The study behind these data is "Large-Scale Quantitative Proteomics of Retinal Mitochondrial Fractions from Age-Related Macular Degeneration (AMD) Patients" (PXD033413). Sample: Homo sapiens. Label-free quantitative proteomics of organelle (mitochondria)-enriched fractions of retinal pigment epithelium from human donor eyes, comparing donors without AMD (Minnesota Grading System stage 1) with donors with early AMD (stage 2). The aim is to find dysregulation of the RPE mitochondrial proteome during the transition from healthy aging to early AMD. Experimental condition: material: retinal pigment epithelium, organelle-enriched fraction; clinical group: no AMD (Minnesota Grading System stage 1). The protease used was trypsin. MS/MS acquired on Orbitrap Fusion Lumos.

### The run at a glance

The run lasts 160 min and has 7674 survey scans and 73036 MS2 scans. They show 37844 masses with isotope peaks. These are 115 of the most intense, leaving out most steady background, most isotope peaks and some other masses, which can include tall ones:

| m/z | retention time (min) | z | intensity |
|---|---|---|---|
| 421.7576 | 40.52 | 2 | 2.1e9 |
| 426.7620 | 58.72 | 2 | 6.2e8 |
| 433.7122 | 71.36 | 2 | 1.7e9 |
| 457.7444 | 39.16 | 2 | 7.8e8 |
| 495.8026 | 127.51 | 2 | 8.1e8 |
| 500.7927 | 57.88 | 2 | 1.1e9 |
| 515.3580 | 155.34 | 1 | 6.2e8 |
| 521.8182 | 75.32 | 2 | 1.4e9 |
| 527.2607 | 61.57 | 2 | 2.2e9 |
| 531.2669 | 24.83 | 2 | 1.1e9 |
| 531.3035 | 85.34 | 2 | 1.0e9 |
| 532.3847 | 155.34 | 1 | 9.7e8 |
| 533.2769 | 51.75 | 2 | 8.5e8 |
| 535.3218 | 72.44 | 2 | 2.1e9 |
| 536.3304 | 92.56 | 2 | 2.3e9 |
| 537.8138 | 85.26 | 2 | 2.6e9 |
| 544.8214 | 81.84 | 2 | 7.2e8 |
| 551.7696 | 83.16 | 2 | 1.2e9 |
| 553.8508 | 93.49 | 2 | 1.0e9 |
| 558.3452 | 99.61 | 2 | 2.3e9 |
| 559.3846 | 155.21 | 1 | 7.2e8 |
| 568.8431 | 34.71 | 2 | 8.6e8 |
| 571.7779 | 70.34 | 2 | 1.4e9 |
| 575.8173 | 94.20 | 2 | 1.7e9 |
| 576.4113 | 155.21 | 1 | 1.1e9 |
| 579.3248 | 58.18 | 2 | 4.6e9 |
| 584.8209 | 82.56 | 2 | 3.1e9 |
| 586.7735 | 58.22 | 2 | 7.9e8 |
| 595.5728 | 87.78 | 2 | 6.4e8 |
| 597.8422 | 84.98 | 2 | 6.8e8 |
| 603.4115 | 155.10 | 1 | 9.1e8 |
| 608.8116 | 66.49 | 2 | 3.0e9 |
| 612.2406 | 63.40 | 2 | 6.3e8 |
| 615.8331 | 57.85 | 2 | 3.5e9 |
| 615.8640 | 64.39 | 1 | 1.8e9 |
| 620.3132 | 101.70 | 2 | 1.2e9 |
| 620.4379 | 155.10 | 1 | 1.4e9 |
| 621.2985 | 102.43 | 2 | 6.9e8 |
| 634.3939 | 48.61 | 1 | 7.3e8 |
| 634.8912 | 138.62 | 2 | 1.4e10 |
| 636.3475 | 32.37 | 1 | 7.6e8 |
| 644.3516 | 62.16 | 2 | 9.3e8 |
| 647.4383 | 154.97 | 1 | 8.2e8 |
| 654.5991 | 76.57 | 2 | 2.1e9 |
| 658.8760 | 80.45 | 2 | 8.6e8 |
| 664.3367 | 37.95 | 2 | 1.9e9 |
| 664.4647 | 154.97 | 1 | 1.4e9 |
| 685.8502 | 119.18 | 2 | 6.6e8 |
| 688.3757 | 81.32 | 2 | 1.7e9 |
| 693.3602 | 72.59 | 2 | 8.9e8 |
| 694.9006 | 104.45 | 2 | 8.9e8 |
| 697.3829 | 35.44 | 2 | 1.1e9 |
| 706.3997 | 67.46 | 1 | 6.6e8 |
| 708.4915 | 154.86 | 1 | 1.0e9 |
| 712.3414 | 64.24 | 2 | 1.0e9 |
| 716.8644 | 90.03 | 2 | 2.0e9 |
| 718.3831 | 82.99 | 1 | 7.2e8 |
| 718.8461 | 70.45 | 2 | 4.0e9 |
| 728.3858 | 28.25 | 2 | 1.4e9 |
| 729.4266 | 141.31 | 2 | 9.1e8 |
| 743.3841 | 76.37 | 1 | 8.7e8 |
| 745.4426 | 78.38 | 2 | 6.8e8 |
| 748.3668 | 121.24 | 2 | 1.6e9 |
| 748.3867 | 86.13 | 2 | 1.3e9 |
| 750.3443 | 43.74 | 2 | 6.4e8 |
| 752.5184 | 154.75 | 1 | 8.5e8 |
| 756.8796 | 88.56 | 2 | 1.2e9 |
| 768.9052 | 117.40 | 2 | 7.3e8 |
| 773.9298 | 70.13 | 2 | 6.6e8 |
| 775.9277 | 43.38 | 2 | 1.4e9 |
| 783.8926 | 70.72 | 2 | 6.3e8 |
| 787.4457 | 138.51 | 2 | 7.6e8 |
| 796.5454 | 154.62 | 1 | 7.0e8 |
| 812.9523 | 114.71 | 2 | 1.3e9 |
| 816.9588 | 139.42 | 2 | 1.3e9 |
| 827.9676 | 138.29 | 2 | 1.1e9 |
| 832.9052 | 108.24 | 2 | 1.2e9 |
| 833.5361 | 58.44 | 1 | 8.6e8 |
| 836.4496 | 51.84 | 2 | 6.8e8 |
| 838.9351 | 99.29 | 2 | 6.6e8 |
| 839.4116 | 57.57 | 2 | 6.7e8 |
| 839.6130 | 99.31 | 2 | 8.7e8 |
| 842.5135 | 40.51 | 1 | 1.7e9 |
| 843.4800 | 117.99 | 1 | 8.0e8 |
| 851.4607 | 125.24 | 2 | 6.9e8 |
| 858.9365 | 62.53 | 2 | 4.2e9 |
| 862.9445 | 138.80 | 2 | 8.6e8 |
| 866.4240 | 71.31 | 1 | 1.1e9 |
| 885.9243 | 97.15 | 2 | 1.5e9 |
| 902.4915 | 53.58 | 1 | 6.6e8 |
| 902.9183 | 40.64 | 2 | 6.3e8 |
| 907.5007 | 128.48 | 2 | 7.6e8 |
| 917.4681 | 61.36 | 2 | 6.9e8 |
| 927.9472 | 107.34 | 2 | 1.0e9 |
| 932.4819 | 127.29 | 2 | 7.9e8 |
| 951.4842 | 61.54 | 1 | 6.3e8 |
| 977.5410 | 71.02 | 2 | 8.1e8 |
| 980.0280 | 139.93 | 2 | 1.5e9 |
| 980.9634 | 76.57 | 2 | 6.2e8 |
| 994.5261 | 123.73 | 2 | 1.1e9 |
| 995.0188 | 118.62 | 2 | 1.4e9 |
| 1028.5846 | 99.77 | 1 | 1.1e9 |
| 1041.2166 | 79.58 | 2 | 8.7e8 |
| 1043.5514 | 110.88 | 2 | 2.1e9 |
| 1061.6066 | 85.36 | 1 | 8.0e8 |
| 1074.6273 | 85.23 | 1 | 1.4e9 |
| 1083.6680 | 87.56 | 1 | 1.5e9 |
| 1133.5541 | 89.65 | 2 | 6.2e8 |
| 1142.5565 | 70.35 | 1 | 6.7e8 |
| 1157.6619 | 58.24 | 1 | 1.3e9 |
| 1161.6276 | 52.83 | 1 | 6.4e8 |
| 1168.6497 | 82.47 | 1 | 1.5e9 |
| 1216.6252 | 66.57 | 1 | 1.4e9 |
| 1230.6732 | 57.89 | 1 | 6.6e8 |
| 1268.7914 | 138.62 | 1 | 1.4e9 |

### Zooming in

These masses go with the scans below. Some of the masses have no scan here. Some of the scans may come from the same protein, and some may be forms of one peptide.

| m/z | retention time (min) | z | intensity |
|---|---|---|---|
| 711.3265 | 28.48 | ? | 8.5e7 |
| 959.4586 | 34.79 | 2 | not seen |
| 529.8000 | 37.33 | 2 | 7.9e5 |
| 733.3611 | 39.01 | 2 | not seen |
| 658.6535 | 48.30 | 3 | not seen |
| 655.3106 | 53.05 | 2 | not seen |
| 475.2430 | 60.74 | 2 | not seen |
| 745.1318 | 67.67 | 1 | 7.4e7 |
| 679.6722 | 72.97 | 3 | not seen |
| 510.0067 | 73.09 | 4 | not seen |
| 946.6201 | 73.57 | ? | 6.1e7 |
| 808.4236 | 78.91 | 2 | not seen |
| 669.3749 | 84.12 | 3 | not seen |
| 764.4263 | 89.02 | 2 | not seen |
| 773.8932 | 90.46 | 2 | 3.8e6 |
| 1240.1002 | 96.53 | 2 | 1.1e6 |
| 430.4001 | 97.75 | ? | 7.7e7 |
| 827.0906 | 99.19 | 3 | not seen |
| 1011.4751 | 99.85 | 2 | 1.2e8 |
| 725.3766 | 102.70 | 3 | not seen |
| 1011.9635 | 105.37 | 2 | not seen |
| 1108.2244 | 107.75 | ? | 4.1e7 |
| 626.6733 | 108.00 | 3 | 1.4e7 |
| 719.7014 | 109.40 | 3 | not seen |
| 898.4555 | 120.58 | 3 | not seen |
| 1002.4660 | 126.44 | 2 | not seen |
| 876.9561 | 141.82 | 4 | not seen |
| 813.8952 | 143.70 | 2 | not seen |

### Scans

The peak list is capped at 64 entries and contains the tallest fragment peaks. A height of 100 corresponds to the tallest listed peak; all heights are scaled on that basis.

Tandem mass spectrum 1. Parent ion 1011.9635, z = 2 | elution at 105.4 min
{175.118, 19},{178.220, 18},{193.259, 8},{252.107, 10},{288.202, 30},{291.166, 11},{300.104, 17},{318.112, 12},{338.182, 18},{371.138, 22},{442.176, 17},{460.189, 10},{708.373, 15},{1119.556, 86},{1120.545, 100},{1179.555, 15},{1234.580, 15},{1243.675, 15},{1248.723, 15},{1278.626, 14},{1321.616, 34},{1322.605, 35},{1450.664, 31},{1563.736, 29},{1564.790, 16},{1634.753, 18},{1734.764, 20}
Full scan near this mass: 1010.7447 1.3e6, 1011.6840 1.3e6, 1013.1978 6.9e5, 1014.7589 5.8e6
Leading candidate: EGMAALQ(deam)SDPWQQELYR (highly likely)
Peak identities: y1 at 175.118, b3-H2O at 300.104, b3 at 318.112, y2 at 338.182, b4-H2O at 371.138, b5-H2O at 442.176, b5 at 460.189, y5 at 708.373, y8 at 1119.556, y9 at 1234.580, y10 at 1321.616, y11 at 1450.664, y12 at 1563.736, y13 at 1634.753

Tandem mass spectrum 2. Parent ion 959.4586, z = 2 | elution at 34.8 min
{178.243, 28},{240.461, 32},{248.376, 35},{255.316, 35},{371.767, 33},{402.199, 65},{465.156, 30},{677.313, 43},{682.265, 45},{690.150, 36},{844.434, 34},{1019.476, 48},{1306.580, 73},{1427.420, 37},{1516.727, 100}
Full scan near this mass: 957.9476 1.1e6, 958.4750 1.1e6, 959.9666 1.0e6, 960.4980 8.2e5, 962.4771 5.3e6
Leading candidate: TKGDPLGTEGGLDASNTER (about even)
Peak identities: b4 at 402.199, y10 at 1019.476, y13 at 1306.580, y15 at 1516.727

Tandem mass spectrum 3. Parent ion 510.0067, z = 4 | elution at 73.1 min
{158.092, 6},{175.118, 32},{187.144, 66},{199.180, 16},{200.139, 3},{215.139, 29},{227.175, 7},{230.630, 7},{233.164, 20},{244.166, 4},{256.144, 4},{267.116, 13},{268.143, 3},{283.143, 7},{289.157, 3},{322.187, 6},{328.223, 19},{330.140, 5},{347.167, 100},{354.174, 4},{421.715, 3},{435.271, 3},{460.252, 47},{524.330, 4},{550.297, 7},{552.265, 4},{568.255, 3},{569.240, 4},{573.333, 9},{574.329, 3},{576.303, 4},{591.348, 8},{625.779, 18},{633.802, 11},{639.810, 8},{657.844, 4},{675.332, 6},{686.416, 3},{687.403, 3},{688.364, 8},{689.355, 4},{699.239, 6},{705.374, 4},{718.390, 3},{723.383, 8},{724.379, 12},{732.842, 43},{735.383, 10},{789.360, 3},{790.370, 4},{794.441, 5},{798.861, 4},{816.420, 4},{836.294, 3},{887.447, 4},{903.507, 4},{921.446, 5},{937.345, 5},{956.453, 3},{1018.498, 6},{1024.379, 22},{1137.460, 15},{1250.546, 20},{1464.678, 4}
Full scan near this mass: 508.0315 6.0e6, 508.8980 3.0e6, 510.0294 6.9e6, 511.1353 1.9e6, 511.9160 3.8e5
Leading candidate: TILLSTHHMDEADLLGDR (almost certain)
Peak identities: y1-NH3 at 158.092, y1 at 175.118, a2 at 187.144, internal IL-CO at 199.180, b2 at 215.139, internal IL at 227.175, y4^2+ at 230.630, b3 at 328.223, y3-NH3 at 330.140, y3 at 347.167, y4 at 460.252, y5 at 573.333, b11^2+ at 639.810, b12^2+ at 675.332, y6 at 688.364, b13^2+ at 732.842, y14^2+ at 798.861, b8 at 903.507, b13 at 1464.678

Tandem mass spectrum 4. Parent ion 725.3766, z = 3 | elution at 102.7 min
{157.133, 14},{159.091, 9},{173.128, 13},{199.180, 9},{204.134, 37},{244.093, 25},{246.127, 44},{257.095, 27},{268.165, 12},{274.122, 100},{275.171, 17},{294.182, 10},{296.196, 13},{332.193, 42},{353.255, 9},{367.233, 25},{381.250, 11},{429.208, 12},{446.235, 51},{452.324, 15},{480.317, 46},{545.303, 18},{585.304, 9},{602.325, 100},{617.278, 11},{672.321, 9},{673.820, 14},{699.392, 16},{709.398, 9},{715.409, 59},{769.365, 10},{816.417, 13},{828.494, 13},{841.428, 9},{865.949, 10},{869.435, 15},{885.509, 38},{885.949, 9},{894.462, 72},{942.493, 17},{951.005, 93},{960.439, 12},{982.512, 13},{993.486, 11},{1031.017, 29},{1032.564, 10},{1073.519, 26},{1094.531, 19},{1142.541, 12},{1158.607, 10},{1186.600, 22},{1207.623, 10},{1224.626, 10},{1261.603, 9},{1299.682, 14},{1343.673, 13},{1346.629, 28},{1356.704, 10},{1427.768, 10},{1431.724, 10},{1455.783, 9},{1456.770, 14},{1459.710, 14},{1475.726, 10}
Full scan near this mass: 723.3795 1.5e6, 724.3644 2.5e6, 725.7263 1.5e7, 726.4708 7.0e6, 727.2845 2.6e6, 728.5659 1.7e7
Leading candidate: LC(cam)LGVRPGEC(cam)FGLLGVNGAGK (almost certain)
Peak identities: y2 at 204.134, a2 at 246.127, b2 at 274.122, y3 at 275.171, y4 at 332.193, y5-NH3 at 429.208, y5 at 446.235, y6 at 545.303, y7-NH3 at 585.304, y7 at 602.325, b12^2+ at 673.820, b6 at 699.392, y8 at 715.409, y16^2+ at 816.417, y9 at 828.494, y17^2+ at 865.949, y10 at 885.509, y18-NH3^2+ at 885.949, y18^2+ at 894.462, y19-NH3^2+ at 942.493, y19^2+ at 951.005, b9 at 982.512, y20^2+ at 1031.017, b10 at 1142.541, b12 at 1346.629, a13 at 1431.724, b13 at 1459.710, y15 at 1475.726

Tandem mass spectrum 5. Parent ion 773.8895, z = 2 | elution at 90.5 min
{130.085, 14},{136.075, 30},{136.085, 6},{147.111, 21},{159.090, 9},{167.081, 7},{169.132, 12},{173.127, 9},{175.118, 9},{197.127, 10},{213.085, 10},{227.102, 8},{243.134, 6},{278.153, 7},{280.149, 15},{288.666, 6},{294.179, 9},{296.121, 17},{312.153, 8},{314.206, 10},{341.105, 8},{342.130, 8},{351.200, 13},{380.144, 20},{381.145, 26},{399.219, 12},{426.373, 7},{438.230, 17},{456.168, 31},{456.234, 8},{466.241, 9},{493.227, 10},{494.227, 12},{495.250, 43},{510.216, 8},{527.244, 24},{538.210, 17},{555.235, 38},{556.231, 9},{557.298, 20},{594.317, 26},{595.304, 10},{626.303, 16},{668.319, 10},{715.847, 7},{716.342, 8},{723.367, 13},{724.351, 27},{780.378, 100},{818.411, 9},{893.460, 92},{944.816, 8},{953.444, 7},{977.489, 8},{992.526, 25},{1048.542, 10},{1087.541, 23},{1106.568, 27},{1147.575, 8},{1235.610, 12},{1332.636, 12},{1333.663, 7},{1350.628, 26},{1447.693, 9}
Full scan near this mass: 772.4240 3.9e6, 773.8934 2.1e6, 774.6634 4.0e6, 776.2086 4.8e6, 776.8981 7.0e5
Leading candidate: VPS(fo)ENVLGEVGSGFK (highly likely)
Peak identities: y1-NH3 at 130.085, y1 at 147.111, a2 at 169.132, b2 at 197.127, internal PS(fo) at 213.085, y2 at 294.179, b3 at 312.153, y3 at 351.200, internal VLGE at 399.219, y4 at 438.230, internal PS(fo)EN at 456.168, y5 at 495.250, a5 at 527.244, b5-NH3 at 538.210, b5 at 555.235, y6 at 594.317, internal PS(fo)ENVL at 668.319, y14-NH3^2+ at 715.847, y14-NH3^2+ M+1 at 716.342, y7 at 723.367, y14^2+ at 724.351, y8 at 780.378, y9 at 893.460, b9 at 953.444, y10 at 992.526, y11 at 1106.568, y12 at 1235.610, y13-H2O at 1332.636, y13 at 1350.628, y14 at 1447.693

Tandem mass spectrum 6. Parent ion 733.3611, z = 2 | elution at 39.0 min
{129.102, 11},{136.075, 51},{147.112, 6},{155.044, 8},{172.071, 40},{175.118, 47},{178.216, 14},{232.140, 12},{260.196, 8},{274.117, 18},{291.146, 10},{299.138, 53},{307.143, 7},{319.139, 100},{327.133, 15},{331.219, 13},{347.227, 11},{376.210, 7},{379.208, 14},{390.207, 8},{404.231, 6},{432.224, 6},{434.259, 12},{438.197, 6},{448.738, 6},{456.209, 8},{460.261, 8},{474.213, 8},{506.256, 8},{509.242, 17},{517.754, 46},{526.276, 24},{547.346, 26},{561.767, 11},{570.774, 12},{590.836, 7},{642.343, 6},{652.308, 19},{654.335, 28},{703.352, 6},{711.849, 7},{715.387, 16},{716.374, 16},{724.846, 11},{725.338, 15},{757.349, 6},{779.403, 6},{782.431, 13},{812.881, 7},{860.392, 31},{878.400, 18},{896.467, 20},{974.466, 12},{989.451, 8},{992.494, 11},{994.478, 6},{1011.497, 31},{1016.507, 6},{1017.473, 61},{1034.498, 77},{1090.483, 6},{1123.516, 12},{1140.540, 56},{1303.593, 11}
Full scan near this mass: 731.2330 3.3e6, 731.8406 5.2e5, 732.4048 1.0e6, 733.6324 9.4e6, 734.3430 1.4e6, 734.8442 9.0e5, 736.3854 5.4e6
Leading candidate: GNFIPYANEERR (almost certain)
Peak identities: immonium Y at 136.075, b2-NH3 at 155.044, b2 at 172.071, y1 at 175.118, a3 at 291.146, b3 at 319.139, y2 at 331.219, a4 at 404.231, b4 at 432.224, y3 at 460.261, y8-NH3^2+ at 509.242, y8^2+ at 517.754, y5 at 703.352, prec-NH3^2+ at 724.846, y6-NH3 at 757.349, b8-NH3 at 860.392, y8-NH3 at 1017.473, y8 at 1034.498
Further peaks fit a co-eluting peptide: YYEDNKQFFGR/2 at m/z 733.84, with y2 at 232.140, b2 at 327.133, y3 at 379.208, y4 at 526.276, y5 at 654.335, y6 at 782.431, y7 at 896.467, y8 at 1011.497, y9 at 1140.540

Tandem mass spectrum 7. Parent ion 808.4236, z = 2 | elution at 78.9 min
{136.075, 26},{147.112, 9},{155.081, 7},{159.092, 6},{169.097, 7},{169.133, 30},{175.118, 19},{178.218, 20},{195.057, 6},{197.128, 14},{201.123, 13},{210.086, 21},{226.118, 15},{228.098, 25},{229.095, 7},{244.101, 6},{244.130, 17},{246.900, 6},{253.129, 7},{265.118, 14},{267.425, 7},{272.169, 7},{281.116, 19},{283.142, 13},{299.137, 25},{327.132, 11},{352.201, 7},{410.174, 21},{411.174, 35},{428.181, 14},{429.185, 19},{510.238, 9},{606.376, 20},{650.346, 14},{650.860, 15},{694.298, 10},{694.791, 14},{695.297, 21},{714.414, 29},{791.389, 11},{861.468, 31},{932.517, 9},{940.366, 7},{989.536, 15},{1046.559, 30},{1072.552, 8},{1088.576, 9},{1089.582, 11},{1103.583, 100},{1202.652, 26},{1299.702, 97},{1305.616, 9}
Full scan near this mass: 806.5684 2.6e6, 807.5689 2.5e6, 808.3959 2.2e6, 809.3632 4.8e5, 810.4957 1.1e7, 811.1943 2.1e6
Leading candidate: GSTAPVGGGAFPTIVER (almost certain)
Peak identities: internal AP at 169.097, internal PV-CO at 169.133, y1 at 175.118, internal PV at 197.128, b3-H2O at 228.098, b4-H2O at 299.137, y13^2+ at 650.346, y6 at 714.414, y8 at 932.517, y9 at 989.536, y10 at 1046.559, y11 at 1103.583, y12 at 1202.652, y13 at 1299.702

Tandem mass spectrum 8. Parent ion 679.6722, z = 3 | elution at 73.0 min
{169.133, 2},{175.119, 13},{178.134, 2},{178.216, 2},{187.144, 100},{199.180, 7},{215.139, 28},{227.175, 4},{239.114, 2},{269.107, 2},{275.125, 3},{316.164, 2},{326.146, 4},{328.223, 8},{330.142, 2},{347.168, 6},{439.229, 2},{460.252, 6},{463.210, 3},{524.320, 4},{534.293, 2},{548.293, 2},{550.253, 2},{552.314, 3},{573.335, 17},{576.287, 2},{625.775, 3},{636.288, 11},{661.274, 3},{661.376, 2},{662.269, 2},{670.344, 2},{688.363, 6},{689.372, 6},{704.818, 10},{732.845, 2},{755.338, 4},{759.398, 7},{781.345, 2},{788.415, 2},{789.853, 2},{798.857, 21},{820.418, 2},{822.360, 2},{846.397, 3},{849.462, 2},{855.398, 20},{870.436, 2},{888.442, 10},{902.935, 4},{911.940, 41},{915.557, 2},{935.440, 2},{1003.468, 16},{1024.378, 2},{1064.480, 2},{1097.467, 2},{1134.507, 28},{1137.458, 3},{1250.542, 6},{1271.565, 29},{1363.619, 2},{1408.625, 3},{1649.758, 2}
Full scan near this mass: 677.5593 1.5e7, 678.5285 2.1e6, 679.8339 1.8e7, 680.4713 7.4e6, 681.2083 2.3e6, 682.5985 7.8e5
Same neutral mass as scan 3, at another charge and at about the same time. The peaks in common include that scan's b3, b13^2+, y1, y3, y4, y5, y6 and y14^2+.
Leading candidate: TILLSTHHMDEADLLGDR (almost certain)
Peak identities: y1 at 175.119, a2 at 187.144, internal IL-CO at 199.180, b2 at 215.139, internal IL at 227.175, internal TH at 239.114, internal HM at 269.107, internal HH at 275.125, internal STH at 326.146, b3 at 328.223, y3-NH3 at 330.142, y3 at 347.168, internal LSTH at 439.229, y4 at 460.252, y5 at 573.335, y11^2+ at 636.288, y6 at 688.363, y12^2+ at 704.818, b13^2+ at 732.845, y13^2+ at 755.338, y7 at 759.398, y14-H2O^2+ at 789.853, y14^2+ at 798.857, y15-H2O^2+ at 846.397, y15^2+ at 855.398, y8-H2O at 870.436, y8 at 888.442, y16-H2O^2+ at 902.935, y16^2+ at 911.940, y9 at 1003.468, y10 at 1134.507, y11 at 1271.565, y12 at 1408.625

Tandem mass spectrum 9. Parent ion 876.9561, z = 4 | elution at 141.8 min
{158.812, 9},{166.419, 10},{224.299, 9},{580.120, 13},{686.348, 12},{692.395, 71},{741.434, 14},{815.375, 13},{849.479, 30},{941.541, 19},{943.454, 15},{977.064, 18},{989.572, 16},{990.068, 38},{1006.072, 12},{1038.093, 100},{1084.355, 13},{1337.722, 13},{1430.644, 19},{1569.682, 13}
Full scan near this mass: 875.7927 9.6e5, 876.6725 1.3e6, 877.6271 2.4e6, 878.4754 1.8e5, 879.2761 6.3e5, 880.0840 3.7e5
Leading candidate: KQSDNLEQQETEPPSALQSPLGC(cam)LLSLLRPR (about even)
Peak identities: b6 at 686.348, y19^3+ at 692.395, y13^2+ at 741.434, b7 at 815.375, b8 at 943.454, y18^2+ at 989.572, y19^2+ at 1038.093, b12 at 1430.644

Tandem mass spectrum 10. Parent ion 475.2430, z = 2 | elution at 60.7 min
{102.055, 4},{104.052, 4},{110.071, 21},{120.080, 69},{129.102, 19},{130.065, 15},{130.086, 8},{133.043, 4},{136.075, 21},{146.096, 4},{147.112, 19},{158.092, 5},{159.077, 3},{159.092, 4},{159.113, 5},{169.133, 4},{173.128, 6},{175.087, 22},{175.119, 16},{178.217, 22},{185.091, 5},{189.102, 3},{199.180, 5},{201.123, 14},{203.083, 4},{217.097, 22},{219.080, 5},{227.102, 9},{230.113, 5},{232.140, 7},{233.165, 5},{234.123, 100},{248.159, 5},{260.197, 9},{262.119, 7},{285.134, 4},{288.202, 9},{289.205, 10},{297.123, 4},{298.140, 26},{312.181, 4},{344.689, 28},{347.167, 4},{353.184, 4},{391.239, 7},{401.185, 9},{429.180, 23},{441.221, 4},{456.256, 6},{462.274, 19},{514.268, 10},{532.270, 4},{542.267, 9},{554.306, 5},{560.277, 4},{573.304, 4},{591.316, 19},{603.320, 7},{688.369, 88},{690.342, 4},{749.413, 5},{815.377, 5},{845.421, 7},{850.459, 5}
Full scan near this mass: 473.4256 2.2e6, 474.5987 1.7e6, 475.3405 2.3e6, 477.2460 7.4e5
Leading candidate: NFPEAMLK (almost certain)
Peak identities: immonium E at 102.055, immonium M at 104.052, immonium F at 120.080, y1-H2O at 129.102, y1-NH3 at 130.086, y1 at 147.112, internal AM at 203.083, internal PE at 227.102, a2 at 234.123, y2 at 260.197, b2 at 262.119, internal PEA at 298.140, y6^2+ at 344.689, y3 at 391.239, internal PEAM at 429.180, y4 at 462.274, internal PEAML at 542.267, y5-H2O at 573.304, y5 at 591.316, y6 at 688.369

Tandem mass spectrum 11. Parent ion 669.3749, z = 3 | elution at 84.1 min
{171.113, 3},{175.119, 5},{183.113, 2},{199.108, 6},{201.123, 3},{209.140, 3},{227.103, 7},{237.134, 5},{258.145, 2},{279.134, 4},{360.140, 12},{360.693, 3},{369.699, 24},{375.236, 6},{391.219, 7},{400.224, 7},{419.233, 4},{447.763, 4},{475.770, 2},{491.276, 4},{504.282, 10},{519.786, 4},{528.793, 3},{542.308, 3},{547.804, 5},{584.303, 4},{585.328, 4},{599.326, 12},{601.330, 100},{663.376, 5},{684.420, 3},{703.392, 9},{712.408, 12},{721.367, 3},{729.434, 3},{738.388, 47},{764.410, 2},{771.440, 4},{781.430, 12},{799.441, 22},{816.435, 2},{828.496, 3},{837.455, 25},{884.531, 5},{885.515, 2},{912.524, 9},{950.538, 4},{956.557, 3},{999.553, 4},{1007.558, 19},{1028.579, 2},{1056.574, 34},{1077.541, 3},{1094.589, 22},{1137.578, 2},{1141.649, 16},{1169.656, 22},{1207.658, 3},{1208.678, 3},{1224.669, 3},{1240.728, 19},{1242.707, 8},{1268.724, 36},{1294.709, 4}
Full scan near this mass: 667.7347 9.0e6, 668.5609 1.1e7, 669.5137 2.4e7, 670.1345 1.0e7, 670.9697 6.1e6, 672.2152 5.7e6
Leading candidate: RAGLGSGLSLSGLVHPELSR (almost certain)
Peak identities: internal GL at 171.113, y1 at 175.119, internal LS-H2O at 183.113, internal PE-CO at 199.108, internal LS at 201.123, internal VH-CO at 209.140, internal PE at 227.103, internal VH at 237.134, internal LGS at 258.145, y6-H2O^2+ at 360.693, y6^2+ at 369.699, y3 at 375.236, b9-H2O^2+ at 391.219, b9^2+ at 400.224, y7^2+ at 419.233, b10-H2O^2+ at 447.763, y8^2+ at 475.770, b11-H2O^2+ at 491.276, y4 at 504.282, b12-H2O^2+ at 519.786, b12^2+ at 528.793, b6 at 542.308, y10^2+ at 547.804, y5-NH3 at 584.303, b13^2+ at 585.328, b7 at 599.326, y5 at 601.330, prec-H2O^3+ at 663.376, b15^2+ at 703.392, b8 at 712.408, y6-NH3 at 721.367, y6 at 738.388, a9 at 771.440, b9-H2O at 781.430, b9 at 799.441, b17^2+ at 816.435, y7 at 837.455, a10 at 884.531, b10 at 912.524, y8 at 950.538, b11 at 999.553, y9 at 1007.558, a12 at 1028.579, b12 at 1056.574, y10 at 1094.589, b13 at 1169.656, y11 at 1207.658, a14 at 1240.728, b14 at 1268.724, y12 at 1294.709

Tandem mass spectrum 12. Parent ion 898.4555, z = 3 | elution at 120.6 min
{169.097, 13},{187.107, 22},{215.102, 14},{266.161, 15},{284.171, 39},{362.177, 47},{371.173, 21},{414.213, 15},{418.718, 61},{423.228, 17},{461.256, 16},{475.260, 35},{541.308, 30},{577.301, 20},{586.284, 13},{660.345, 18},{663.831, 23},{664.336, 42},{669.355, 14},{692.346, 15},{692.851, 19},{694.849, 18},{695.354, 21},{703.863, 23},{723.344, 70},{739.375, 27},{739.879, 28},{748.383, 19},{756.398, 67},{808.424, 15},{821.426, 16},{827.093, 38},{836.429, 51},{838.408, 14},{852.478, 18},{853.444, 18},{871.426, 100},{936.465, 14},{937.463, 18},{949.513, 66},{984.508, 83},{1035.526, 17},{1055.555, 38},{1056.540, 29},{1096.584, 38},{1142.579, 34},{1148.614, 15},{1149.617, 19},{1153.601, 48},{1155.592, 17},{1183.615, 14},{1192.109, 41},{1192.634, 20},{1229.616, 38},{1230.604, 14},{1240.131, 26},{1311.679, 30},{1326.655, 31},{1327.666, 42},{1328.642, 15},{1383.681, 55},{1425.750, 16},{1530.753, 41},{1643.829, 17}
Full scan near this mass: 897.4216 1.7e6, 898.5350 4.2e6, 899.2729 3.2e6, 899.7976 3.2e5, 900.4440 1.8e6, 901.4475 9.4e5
Leading candidate: VDPPEVYHLLFGPSSALDSQSGLHK (almost certain)
Peak identities: a2 at 187.107, b2 at 215.102, y2-H2O at 266.161, y2 at 284.171, internal YHL at 414.213, y5 at 541.308, internal PPEVY at 586.284, y13^2+ at 663.831, y14^2+ at 692.346, y14^2+ M+1 at 692.851, internal PPEVYH at 723.344, y7-NH3 at 739.375, y7 at 756.398, y23^3+ at 827.093, y8 at 871.426, y9 at 984.508, y10 at 1055.555, y11 at 1142.579, y12 at 1229.616, y23^2+ at 1240.131, y13 at 1326.655, y13 M+1 at 1327.666, y14 at 1383.681, y15 at 1530.753, y16 at 1643.829

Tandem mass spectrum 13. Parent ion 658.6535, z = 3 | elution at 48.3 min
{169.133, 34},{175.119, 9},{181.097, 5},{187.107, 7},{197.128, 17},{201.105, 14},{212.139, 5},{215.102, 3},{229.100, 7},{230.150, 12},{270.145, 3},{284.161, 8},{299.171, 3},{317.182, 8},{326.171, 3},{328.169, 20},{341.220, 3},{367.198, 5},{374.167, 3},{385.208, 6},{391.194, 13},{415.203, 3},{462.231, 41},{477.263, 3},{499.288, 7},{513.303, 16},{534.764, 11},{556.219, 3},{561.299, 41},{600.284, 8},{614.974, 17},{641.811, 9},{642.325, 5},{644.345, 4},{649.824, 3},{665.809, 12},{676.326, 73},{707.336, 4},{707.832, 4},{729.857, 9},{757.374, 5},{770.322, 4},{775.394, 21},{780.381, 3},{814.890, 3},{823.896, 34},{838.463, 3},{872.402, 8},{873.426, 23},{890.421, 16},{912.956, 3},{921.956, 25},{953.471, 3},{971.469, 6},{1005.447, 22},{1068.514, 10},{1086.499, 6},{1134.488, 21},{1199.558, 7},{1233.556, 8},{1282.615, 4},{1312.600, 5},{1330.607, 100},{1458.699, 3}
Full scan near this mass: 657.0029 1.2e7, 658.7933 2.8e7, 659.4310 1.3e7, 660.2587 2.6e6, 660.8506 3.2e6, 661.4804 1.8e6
Leading candidate: MPVSTKPVEDDVDVASER (almost certain)
Peak identities: internal PV-CO at 169.133, y1 at 175.119, internal VS at 187.107, internal PV at 197.128, a2 at 201.105, internal TK-H2O at 212.139, internal DV at 215.102, b2 at 229.100, internal TK at 230.150, internal PVS at 284.161, internal STK-H2O at 299.171, internal STK at 317.182, internal PVE at 326.171, b3 at 328.169, y3-NH3 at 374.167, internal PVST at 385.208, y3 at 391.194, b4 at 415.203, y4 at 462.231, internal PVSTK at 513.303, y5 at 561.299, b11^2+ at 600.284, y17^3+ at 614.974, b6 at 644.345, b12^2+ at 649.824, y12^2+ at 665.809, y6 at 676.326, b13^2+ at 707.336, b13^2+ M+1 at 707.832, y13^2+ at 729.857, y7 at 775.394, y14^2+ at 780.381, y15-H2O^2+ at 814.890, y15^2+ at 823.896, y8-H2O at 872.402, y16^2+ at 873.426, y8 at 890.421, y17-H2O^2+ at 912.956, y17^2+ at 921.956, y9 at 1005.447, y10 at 1134.488, b11 at 1199.558, y11 at 1233.556, y12-H2O at 1312.600, y12 at 1330.607, y13 at 1458.699

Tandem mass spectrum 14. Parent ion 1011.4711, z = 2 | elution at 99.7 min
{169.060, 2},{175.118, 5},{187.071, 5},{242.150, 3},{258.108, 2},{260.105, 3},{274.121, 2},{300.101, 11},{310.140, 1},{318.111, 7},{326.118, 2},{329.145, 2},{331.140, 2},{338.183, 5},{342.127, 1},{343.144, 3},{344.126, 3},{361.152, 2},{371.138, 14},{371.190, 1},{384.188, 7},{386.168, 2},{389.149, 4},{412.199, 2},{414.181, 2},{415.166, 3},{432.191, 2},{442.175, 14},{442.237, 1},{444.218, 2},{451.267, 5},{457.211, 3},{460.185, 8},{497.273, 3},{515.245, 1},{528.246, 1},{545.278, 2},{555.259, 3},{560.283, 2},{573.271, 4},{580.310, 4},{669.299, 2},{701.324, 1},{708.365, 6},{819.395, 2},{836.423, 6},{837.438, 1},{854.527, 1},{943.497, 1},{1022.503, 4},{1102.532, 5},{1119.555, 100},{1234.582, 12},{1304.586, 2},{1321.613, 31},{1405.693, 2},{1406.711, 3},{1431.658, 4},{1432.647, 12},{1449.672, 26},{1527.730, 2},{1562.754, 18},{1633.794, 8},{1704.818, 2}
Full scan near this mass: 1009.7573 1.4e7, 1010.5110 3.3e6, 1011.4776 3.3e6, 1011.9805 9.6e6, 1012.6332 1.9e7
Against scan 1, this peptide measures about 0.98 Da lighter. Shared peaks include scan 1's b3, b5, y1, y2, y5, y8, y9 and y10. Moved by the same mass: scan 1's y11 to 1449.672, y12 to 1562.754, y13 to 1633.794.
Leading candidate: EGMAALQSDPWQQELYR (almost certain)
Peak identities: b2-H2O at 169.060, y1 at 175.118, b2 at 187.071, internal LQ at 242.150, internal QE at 258.108, internal GMA at 260.105, internal MAA at 274.121, b3-H2O at 300.101, b3 at 318.111, internal GMAA at 331.140, y2 at 338.183, a4 at 361.152, b4-H2O at 371.138, internal QEL at 371.190, internal QQE at 386.168, b4 at 389.149, internal PWQ at 412.199, a5 at 432.191, b5-H2O at 442.175, y3 at 451.267, b5 at 460.185, b6-H2O at 555.259, y8^2+ at 560.283, b6 at 573.271, y4 at 580.310, internal PWQQE at 669.299, b7 at 701.324, y5 at 708.365, y6-NH3 at 819.395, y6 at 836.423, y7 at 1022.503, y8-NH3 at 1102.532, y8 at 1119.555, y9 at 1234.582, y10-NH3 at 1304.586, y10 at 1321.613, y11-H2O at 1431.658, y11-NH3 at 1432.647, y11 at 1449.672, y12 at 1562.754, y13 at 1633.794, y14 at 1704.818

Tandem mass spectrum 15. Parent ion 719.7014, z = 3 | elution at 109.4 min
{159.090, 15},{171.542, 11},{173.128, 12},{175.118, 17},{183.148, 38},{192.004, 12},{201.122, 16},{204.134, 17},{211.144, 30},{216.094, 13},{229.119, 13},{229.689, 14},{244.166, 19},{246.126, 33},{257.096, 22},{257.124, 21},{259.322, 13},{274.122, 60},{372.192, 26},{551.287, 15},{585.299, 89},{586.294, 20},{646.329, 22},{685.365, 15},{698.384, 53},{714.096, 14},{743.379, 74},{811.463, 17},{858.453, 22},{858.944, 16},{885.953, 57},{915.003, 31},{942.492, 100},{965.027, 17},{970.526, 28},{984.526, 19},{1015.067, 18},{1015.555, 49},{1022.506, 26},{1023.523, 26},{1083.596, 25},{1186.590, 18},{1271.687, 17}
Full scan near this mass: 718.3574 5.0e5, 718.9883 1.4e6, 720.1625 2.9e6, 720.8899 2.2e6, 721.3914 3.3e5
Leading candidate: LC(cam)LGVRPGEC(cam)FGLLGVN(-nh3)GAGK (less likely)
Peak identities: y2 at 204.134, a2 at 246.126, b2 at 274.122, y7 at 585.299, y8 at 698.384, y9 at 811.463, y18^2+ at 885.953, y19^2+ at 942.492, y11 at 1015.555, y20^2+ at 1022.506

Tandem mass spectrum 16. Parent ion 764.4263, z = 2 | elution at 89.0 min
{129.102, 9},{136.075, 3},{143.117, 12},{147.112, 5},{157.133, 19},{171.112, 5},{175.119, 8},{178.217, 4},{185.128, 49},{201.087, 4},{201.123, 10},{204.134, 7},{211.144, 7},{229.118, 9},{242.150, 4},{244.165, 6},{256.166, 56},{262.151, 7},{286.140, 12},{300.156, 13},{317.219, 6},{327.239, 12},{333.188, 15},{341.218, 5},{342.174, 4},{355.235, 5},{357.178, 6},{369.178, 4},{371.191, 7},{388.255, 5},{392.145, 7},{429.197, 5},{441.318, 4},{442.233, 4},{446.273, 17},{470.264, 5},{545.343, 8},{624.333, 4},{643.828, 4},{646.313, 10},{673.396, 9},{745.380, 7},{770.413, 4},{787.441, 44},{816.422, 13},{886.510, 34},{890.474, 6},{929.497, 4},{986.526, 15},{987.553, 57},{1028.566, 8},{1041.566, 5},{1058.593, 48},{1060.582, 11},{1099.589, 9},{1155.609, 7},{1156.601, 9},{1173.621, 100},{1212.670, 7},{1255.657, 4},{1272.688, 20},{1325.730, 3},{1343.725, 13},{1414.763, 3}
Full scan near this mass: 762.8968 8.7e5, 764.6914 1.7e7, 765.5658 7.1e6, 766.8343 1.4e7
Leading candidate: LAAVDATVNQVLASR (almost certain)
Peak identities: internal AV-CO at 143.117, a2 at 157.133, internal AV at 171.112, y1 at 175.119, b2 at 185.128, internal TV at 201.123, internal AAV at 242.150, b3 at 256.166, y2 at 262.151, internal AVD at 286.140, a4 at 327.239, y3 at 333.188, internal QVL at 341.218, internal VNQ at 342.174, b4 at 355.235, internal AAVD at 357.178, y4 at 446.273, b5 at 470.264, y5 at 545.343, b7-H2O at 624.333, y6 at 673.396, y7-NH3 at 770.413, y7 at 787.441, y8 at 886.510, y9 at 987.553, y10-NH3 at 1041.566, y10 at 1058.593, y11-H2O at 1155.609, y11-NH3 at 1156.601, y11 at 1173.621, y12-NH3 at 1255.657, y12 at 1272.688, y13 at 1343.725, y14 at 1414.763

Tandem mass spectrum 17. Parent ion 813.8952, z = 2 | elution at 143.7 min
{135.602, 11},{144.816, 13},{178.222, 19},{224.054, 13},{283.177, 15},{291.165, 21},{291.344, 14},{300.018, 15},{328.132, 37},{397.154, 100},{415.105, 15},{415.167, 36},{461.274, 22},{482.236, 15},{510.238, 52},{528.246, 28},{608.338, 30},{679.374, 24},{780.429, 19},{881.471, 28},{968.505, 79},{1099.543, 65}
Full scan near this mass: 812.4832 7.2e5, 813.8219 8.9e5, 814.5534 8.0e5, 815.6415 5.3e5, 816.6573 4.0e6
Leading candidate: C(pyrocam)IASLMSTTAFGLGSK (more likely than not)
Peak identities: y3 at 291.165, b3 at 328.132, b4-H2O at 397.154, b4 at 415.167, y5 at 461.274, b5-H2O at 510.238, b5 at 528.246, y6 at 608.338, y7 at 679.374, y8 at 780.429, y9 at 881.471, y10 at 968.505, y11 at 1099.543

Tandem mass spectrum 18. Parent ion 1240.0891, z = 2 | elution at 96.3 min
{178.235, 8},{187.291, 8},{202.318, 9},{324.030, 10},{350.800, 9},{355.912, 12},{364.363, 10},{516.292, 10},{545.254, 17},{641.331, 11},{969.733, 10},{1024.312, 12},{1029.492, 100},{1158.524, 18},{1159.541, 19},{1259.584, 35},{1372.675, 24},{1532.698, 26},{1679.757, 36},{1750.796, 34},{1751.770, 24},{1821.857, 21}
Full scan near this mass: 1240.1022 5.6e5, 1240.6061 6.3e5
Leading candidate: LASGETVAAFC(cam)LTEPSSGSD(-h2o)AASIR (less likely); LASGETVAAFC(cam)LTEPS(-h2o)SGSDAASIR (less likely); LASGETVAAFC(cam)LTEPSS(-h2o)GSDAASIR (less likely); LASGETVAAFC(cam)LTEPSSGS(-h2o)DAASIR (less likely)
The doubt is over which residue is modified.
Peak identities, taking the likeliest candidate: y11 at 1029.492, y12 at 1158.524, y13 at 1259.584, y14 at 1372.675, y15 at 1532.698, y16 at 1679.757, y17 at 1750.796, y18 at 1821.857

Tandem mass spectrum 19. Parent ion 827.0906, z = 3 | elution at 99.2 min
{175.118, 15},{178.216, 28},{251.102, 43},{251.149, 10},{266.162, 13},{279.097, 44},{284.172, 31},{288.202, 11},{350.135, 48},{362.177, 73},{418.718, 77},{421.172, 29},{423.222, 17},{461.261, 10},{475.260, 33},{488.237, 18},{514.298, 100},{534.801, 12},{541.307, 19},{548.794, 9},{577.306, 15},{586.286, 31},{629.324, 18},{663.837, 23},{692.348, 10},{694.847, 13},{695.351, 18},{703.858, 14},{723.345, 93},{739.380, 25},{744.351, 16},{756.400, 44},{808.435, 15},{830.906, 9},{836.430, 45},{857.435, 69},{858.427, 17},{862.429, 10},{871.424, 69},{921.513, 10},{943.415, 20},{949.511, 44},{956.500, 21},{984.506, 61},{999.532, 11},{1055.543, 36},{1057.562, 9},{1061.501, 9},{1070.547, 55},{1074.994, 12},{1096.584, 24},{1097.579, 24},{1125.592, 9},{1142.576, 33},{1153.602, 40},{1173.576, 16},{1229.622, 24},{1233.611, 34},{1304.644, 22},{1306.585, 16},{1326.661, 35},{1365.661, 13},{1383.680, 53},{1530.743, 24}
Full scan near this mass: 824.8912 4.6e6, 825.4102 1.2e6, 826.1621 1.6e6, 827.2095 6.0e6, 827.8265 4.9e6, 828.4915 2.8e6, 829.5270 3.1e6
Relative to scan 12, the neutral mass is about 214.09 Da lighter. Recurring here: that scan's y10, y11, y12, y13, y13^2+, y14, y14^2+ and y15.
Leading candidate: PPEVYHLLFGPSSALDSQSGLHK (almost certain)
Peak identities: internal HL at 251.149, y2-H2O at 266.162, y2 at 284.172, b6^2+ at 362.177, b7^2+ at 418.718, b4 at 423.222, b8^2+ at 475.260, y5 at 541.307, b9^2+ at 548.794, b10^2+ at 577.306, b5 at 586.286, y13^2+ at 663.837, y14^2+ at 692.348, a6 at 695.351, b13-H2O^2+ at 703.858, b6 at 723.345, y7-NH3 at 739.380, y7 at 756.400, a7 at 808.435, b7 at 836.430, b16^2+ at 862.429, y8 at 871.424, a8 at 921.513, b8 at 949.511, y9 at 984.506, y10 at 1055.543, b9 at 1096.584, b9 M+1 at 1097.579, y11 at 1142.576, b10 at 1153.602, y12 at 1229.622, y13 at 1326.661, y14-H2O at 1365.661, y14 at 1383.680, y15 at 1530.743

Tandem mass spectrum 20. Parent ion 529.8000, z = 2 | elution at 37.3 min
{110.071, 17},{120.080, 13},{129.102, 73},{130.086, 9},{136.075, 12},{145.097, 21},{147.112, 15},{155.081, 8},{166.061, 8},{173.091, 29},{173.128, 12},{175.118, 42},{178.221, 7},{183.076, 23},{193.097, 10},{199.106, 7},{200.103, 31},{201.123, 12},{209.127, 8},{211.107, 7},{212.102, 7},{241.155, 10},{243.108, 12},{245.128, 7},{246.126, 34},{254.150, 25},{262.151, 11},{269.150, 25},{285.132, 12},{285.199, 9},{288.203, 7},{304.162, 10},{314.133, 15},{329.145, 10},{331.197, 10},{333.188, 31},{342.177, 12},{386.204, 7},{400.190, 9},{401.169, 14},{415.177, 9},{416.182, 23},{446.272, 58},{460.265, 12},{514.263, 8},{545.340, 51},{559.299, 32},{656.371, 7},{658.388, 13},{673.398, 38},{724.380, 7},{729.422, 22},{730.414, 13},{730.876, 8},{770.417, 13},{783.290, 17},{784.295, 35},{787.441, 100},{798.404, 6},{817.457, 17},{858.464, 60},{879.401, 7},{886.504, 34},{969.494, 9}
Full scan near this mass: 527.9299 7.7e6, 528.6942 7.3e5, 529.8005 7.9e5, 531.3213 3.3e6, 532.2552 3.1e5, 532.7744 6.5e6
Against scan 16, this peptide measures about 469.25 Da lighter. Recurring here: scan 16's y1, y2, y3, y4, y5, y6, y7 and y8.
Leading candidate: ATVNQVLASR (almost certain)
Peak identities: a2 at 145.097, b2-H2O at 155.081, b2 at 173.091, y1 at 175.118, b3-H2O at 254.150, y2 at 262.151, y3 at 333.188, internal VNQ at 342.177, b4 at 386.204, y4 at 446.272, b5 at 514.263, y5 at 545.340, y6-NH3 at 656.371, y6 at 673.398, y7-NH3 at 770.417, y7 at 787.441, y8 at 886.504

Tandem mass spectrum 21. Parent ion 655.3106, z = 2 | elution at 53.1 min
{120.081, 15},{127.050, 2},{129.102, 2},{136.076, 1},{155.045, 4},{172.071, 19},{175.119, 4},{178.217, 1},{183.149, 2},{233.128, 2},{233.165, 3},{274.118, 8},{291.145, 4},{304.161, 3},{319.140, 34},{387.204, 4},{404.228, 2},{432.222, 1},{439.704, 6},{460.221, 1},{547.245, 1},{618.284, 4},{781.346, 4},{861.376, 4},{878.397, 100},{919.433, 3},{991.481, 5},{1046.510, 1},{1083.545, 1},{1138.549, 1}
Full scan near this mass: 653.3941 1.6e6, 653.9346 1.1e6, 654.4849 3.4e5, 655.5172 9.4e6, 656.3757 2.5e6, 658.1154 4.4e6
Against scan 6, the neutral mass is about 156.10 Da lighter. Recurring here: scan 6's b2, b3, b4 and y1. Moved by the same mass, divided by the ion's charge: scan 6's y3 to 304.161 (y2 here), y5 to 547.245 (y4 here), y8 to 878.397 (y7 here), y8^2+ to 439.704 (y7^2+ here).
Leading candidate: GNFIPYANEER (almost certain)
Peak identities: immonium F at 120.081, immonium Y at 136.076, b2-NH3 at 155.045, b2 at 172.071, y1 at 175.119, a3 at 291.145, y2 at 304.161, b3 at 319.140, a4 at 404.228, b4 at 432.222, y7^2+ at 439.704, y4 at 547.245, y5 at 618.284, y6 at 781.346, y7-NH3 at 861.376, y7 at 878.397, y8 at 991.481, y9 at 1138.549

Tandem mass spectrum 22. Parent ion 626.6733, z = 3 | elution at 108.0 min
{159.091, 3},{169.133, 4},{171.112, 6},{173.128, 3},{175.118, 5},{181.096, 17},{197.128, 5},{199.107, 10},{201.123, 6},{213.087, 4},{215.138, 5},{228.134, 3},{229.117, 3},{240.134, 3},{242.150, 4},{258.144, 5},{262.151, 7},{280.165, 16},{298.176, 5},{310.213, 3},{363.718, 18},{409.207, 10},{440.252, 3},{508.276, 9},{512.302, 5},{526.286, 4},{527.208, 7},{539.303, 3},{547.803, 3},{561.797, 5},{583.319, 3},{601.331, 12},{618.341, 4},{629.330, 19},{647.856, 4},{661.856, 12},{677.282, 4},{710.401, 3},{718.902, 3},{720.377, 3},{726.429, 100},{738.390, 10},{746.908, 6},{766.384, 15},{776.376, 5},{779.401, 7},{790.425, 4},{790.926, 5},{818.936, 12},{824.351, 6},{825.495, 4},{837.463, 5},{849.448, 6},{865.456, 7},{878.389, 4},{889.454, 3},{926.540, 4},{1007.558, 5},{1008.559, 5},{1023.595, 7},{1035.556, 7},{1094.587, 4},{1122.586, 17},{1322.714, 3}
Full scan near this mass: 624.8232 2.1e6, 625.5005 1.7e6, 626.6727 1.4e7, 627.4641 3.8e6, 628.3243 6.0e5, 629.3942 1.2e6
Compared with scan 11, this peptide measures about 128.10 Da lighter. Shared peaks include scan 11's y1, y5, y6, y7 and y9.
Leading candidate: AGLGSGLSLS(fo)GLVHPELSR (more likely than not)
Peak identities: y1 at 175.118, internal GLG at 228.134, internal LGS-H2O at 240.134, b3 at 242.150, internal LGS at 258.144, y2 at 262.151, y10^2+ at 561.797, y5-H2O at 583.319, y5 at 601.331, y11^2+ at 618.341, y12^2+ at 661.856, y6-H2O at 720.377, y6 at 738.390, y14^2+ at 746.908, y15^2+ at 790.425, y15^2+ M+1 at 790.926, y16^2+ at 818.936, y7 at 837.463, y9 at 1007.558, y9 M+1 at 1008.559, y10 at 1122.586, y12 at 1322.714

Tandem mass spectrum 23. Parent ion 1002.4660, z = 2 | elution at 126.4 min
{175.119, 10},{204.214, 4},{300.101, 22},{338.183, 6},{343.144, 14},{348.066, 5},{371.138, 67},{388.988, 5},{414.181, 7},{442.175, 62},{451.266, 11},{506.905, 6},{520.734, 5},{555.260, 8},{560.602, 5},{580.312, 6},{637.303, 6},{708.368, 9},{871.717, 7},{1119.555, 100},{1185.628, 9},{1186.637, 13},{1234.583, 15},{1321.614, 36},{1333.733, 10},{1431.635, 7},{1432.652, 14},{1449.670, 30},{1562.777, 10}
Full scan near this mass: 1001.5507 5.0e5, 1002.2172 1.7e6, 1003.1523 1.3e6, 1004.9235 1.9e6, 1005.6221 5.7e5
Relative to scan 14, this peptide measures about 18.01 Da lighter. Shared peaks include that scan's y2, y3, y4, y5, y8, y9, y10 and y11. Shifted by that mass: scan 14's b3 to 300.101, b4 to 371.138, b5 to 442.175, b6 to 555.260.
Leading candidate: (pyro)-EGMAALQSDPWQQELYR (more likely than not)
Peak identities: y1 at 175.119, b3 at 300.101, y2 at 338.183, a4 at 343.144, b4 at 371.138, a5 at 414.181, b5 at 442.175, y3 at 451.266, b6 at 555.260, y4 at 580.312, y5 at 708.368, y8 at 1119.555, y9 at 1234.583, y10 at 1321.614, y11-NH3 at 1432.652, y11 at 1449.670

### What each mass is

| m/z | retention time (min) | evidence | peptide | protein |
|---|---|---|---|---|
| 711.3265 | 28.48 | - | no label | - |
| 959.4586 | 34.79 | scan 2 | TKGDPLGTEGGLDASNTER (uncertain) | PTPRJ, if the peptide is right |
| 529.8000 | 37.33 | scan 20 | ATVNQVLASR | PDIA6 |
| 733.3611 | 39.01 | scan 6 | GNFIPYANEERR | ABCA2 |
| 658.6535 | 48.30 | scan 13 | MPVSTKPVEDDVDVASER | ABCA2 |
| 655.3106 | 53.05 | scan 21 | GNFIPYANEER | ABCA2 |
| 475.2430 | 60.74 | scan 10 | NFPEAMLK | ABCA2 |
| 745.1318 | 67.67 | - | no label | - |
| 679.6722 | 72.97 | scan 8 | TILLSTHHMDEADLLGDR | ABCA2 |
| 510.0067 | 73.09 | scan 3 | TILLSTHHMDEADLLGDR | ABCA2 |
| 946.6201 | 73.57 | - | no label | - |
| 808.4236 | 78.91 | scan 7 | GSTAPVGGGAFPTIVER | PDIA6 |
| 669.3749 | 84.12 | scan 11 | RAGLGSGLSLSGLVHPELSR | ACADVL |
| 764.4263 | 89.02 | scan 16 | LAAVDATVNQVLASR | PDIA6 |
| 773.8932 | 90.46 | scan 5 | VPS(fo)ENVLGEVGSGFK | ACADVL |
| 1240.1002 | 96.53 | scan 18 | LASGETVAAFC(cam)LTEPSSGSD(-h2o)AASIR (only a guess) | ACADVL, if the peptide is right |
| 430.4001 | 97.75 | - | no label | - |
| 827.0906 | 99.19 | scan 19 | PPEVYHLLFGPSSALDSQSGLHK | ABCA2 |
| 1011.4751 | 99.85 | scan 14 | EGMAALQSDPWQQELYR | ACADVL |
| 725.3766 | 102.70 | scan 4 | LC(cam)LGVRPGEC(cam)FGLLGVNGAGK | ABCA2 |
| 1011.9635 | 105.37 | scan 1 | EGMAALQ(deam)SDPWQQELYR | ACADVL |
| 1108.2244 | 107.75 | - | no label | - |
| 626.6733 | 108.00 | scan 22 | AGLGSGLSLS(fo)GLVHPELSR (uncertain) | ACADVL, if the peptide is right |
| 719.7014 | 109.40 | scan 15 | LC(cam)LGVRPGEC(cam)FGLLGVN(-nh3)GAGK (only a guess) | ABCA2, if the peptide is right |
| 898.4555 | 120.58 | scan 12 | VDPPEVYHLLFGPSSALDSQSGLHK | ABCA2 |
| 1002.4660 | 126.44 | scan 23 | (pyro)-EGMAALQSDPWQQELYR (uncertain) | ACADVL, if the peptide is right |
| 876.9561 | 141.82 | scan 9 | KQSDNLEQQETEPPSALQSPLGC(cam)LLSLLRPR (uncertain) | ABCA2, if the peptide is right |
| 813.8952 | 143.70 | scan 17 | C(pyrocam)IASLMSTTAFGLGSK (uncertain) | ABCA2, if the peptide is right |

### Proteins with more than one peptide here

- Scans 1, 5, 11 and 14: 3 peptides of Very long-chain specific acyl-CoA dehydrogenase, mitochondrial (ACADVL, P49748). These scans cover residues 317-331, 512-531 and 616-632 of its 655 residues. Scans 18, 22 and 23 may belong here too.
- Scans 3, 4, 6, 8, 10, 12, 13, 19 and 21: 8 peptides of ATP-binding cassette sub-family A member 2 (ABCA2, Q9BZC7). These scans cover residues 184-208, 1173-1190, 1502-1513, 2020-2037, 2073-2093 and 2302-2309 of its 2435 residues. Scans 9, 15 and 17 may belong here too.
- Scans 7, 16 and 20: 3 peptides of Protein disulfide-isomerase A6 (PDIA6, Q15084). These scans cover residues 217-231 and 393-409 of its 440 residues.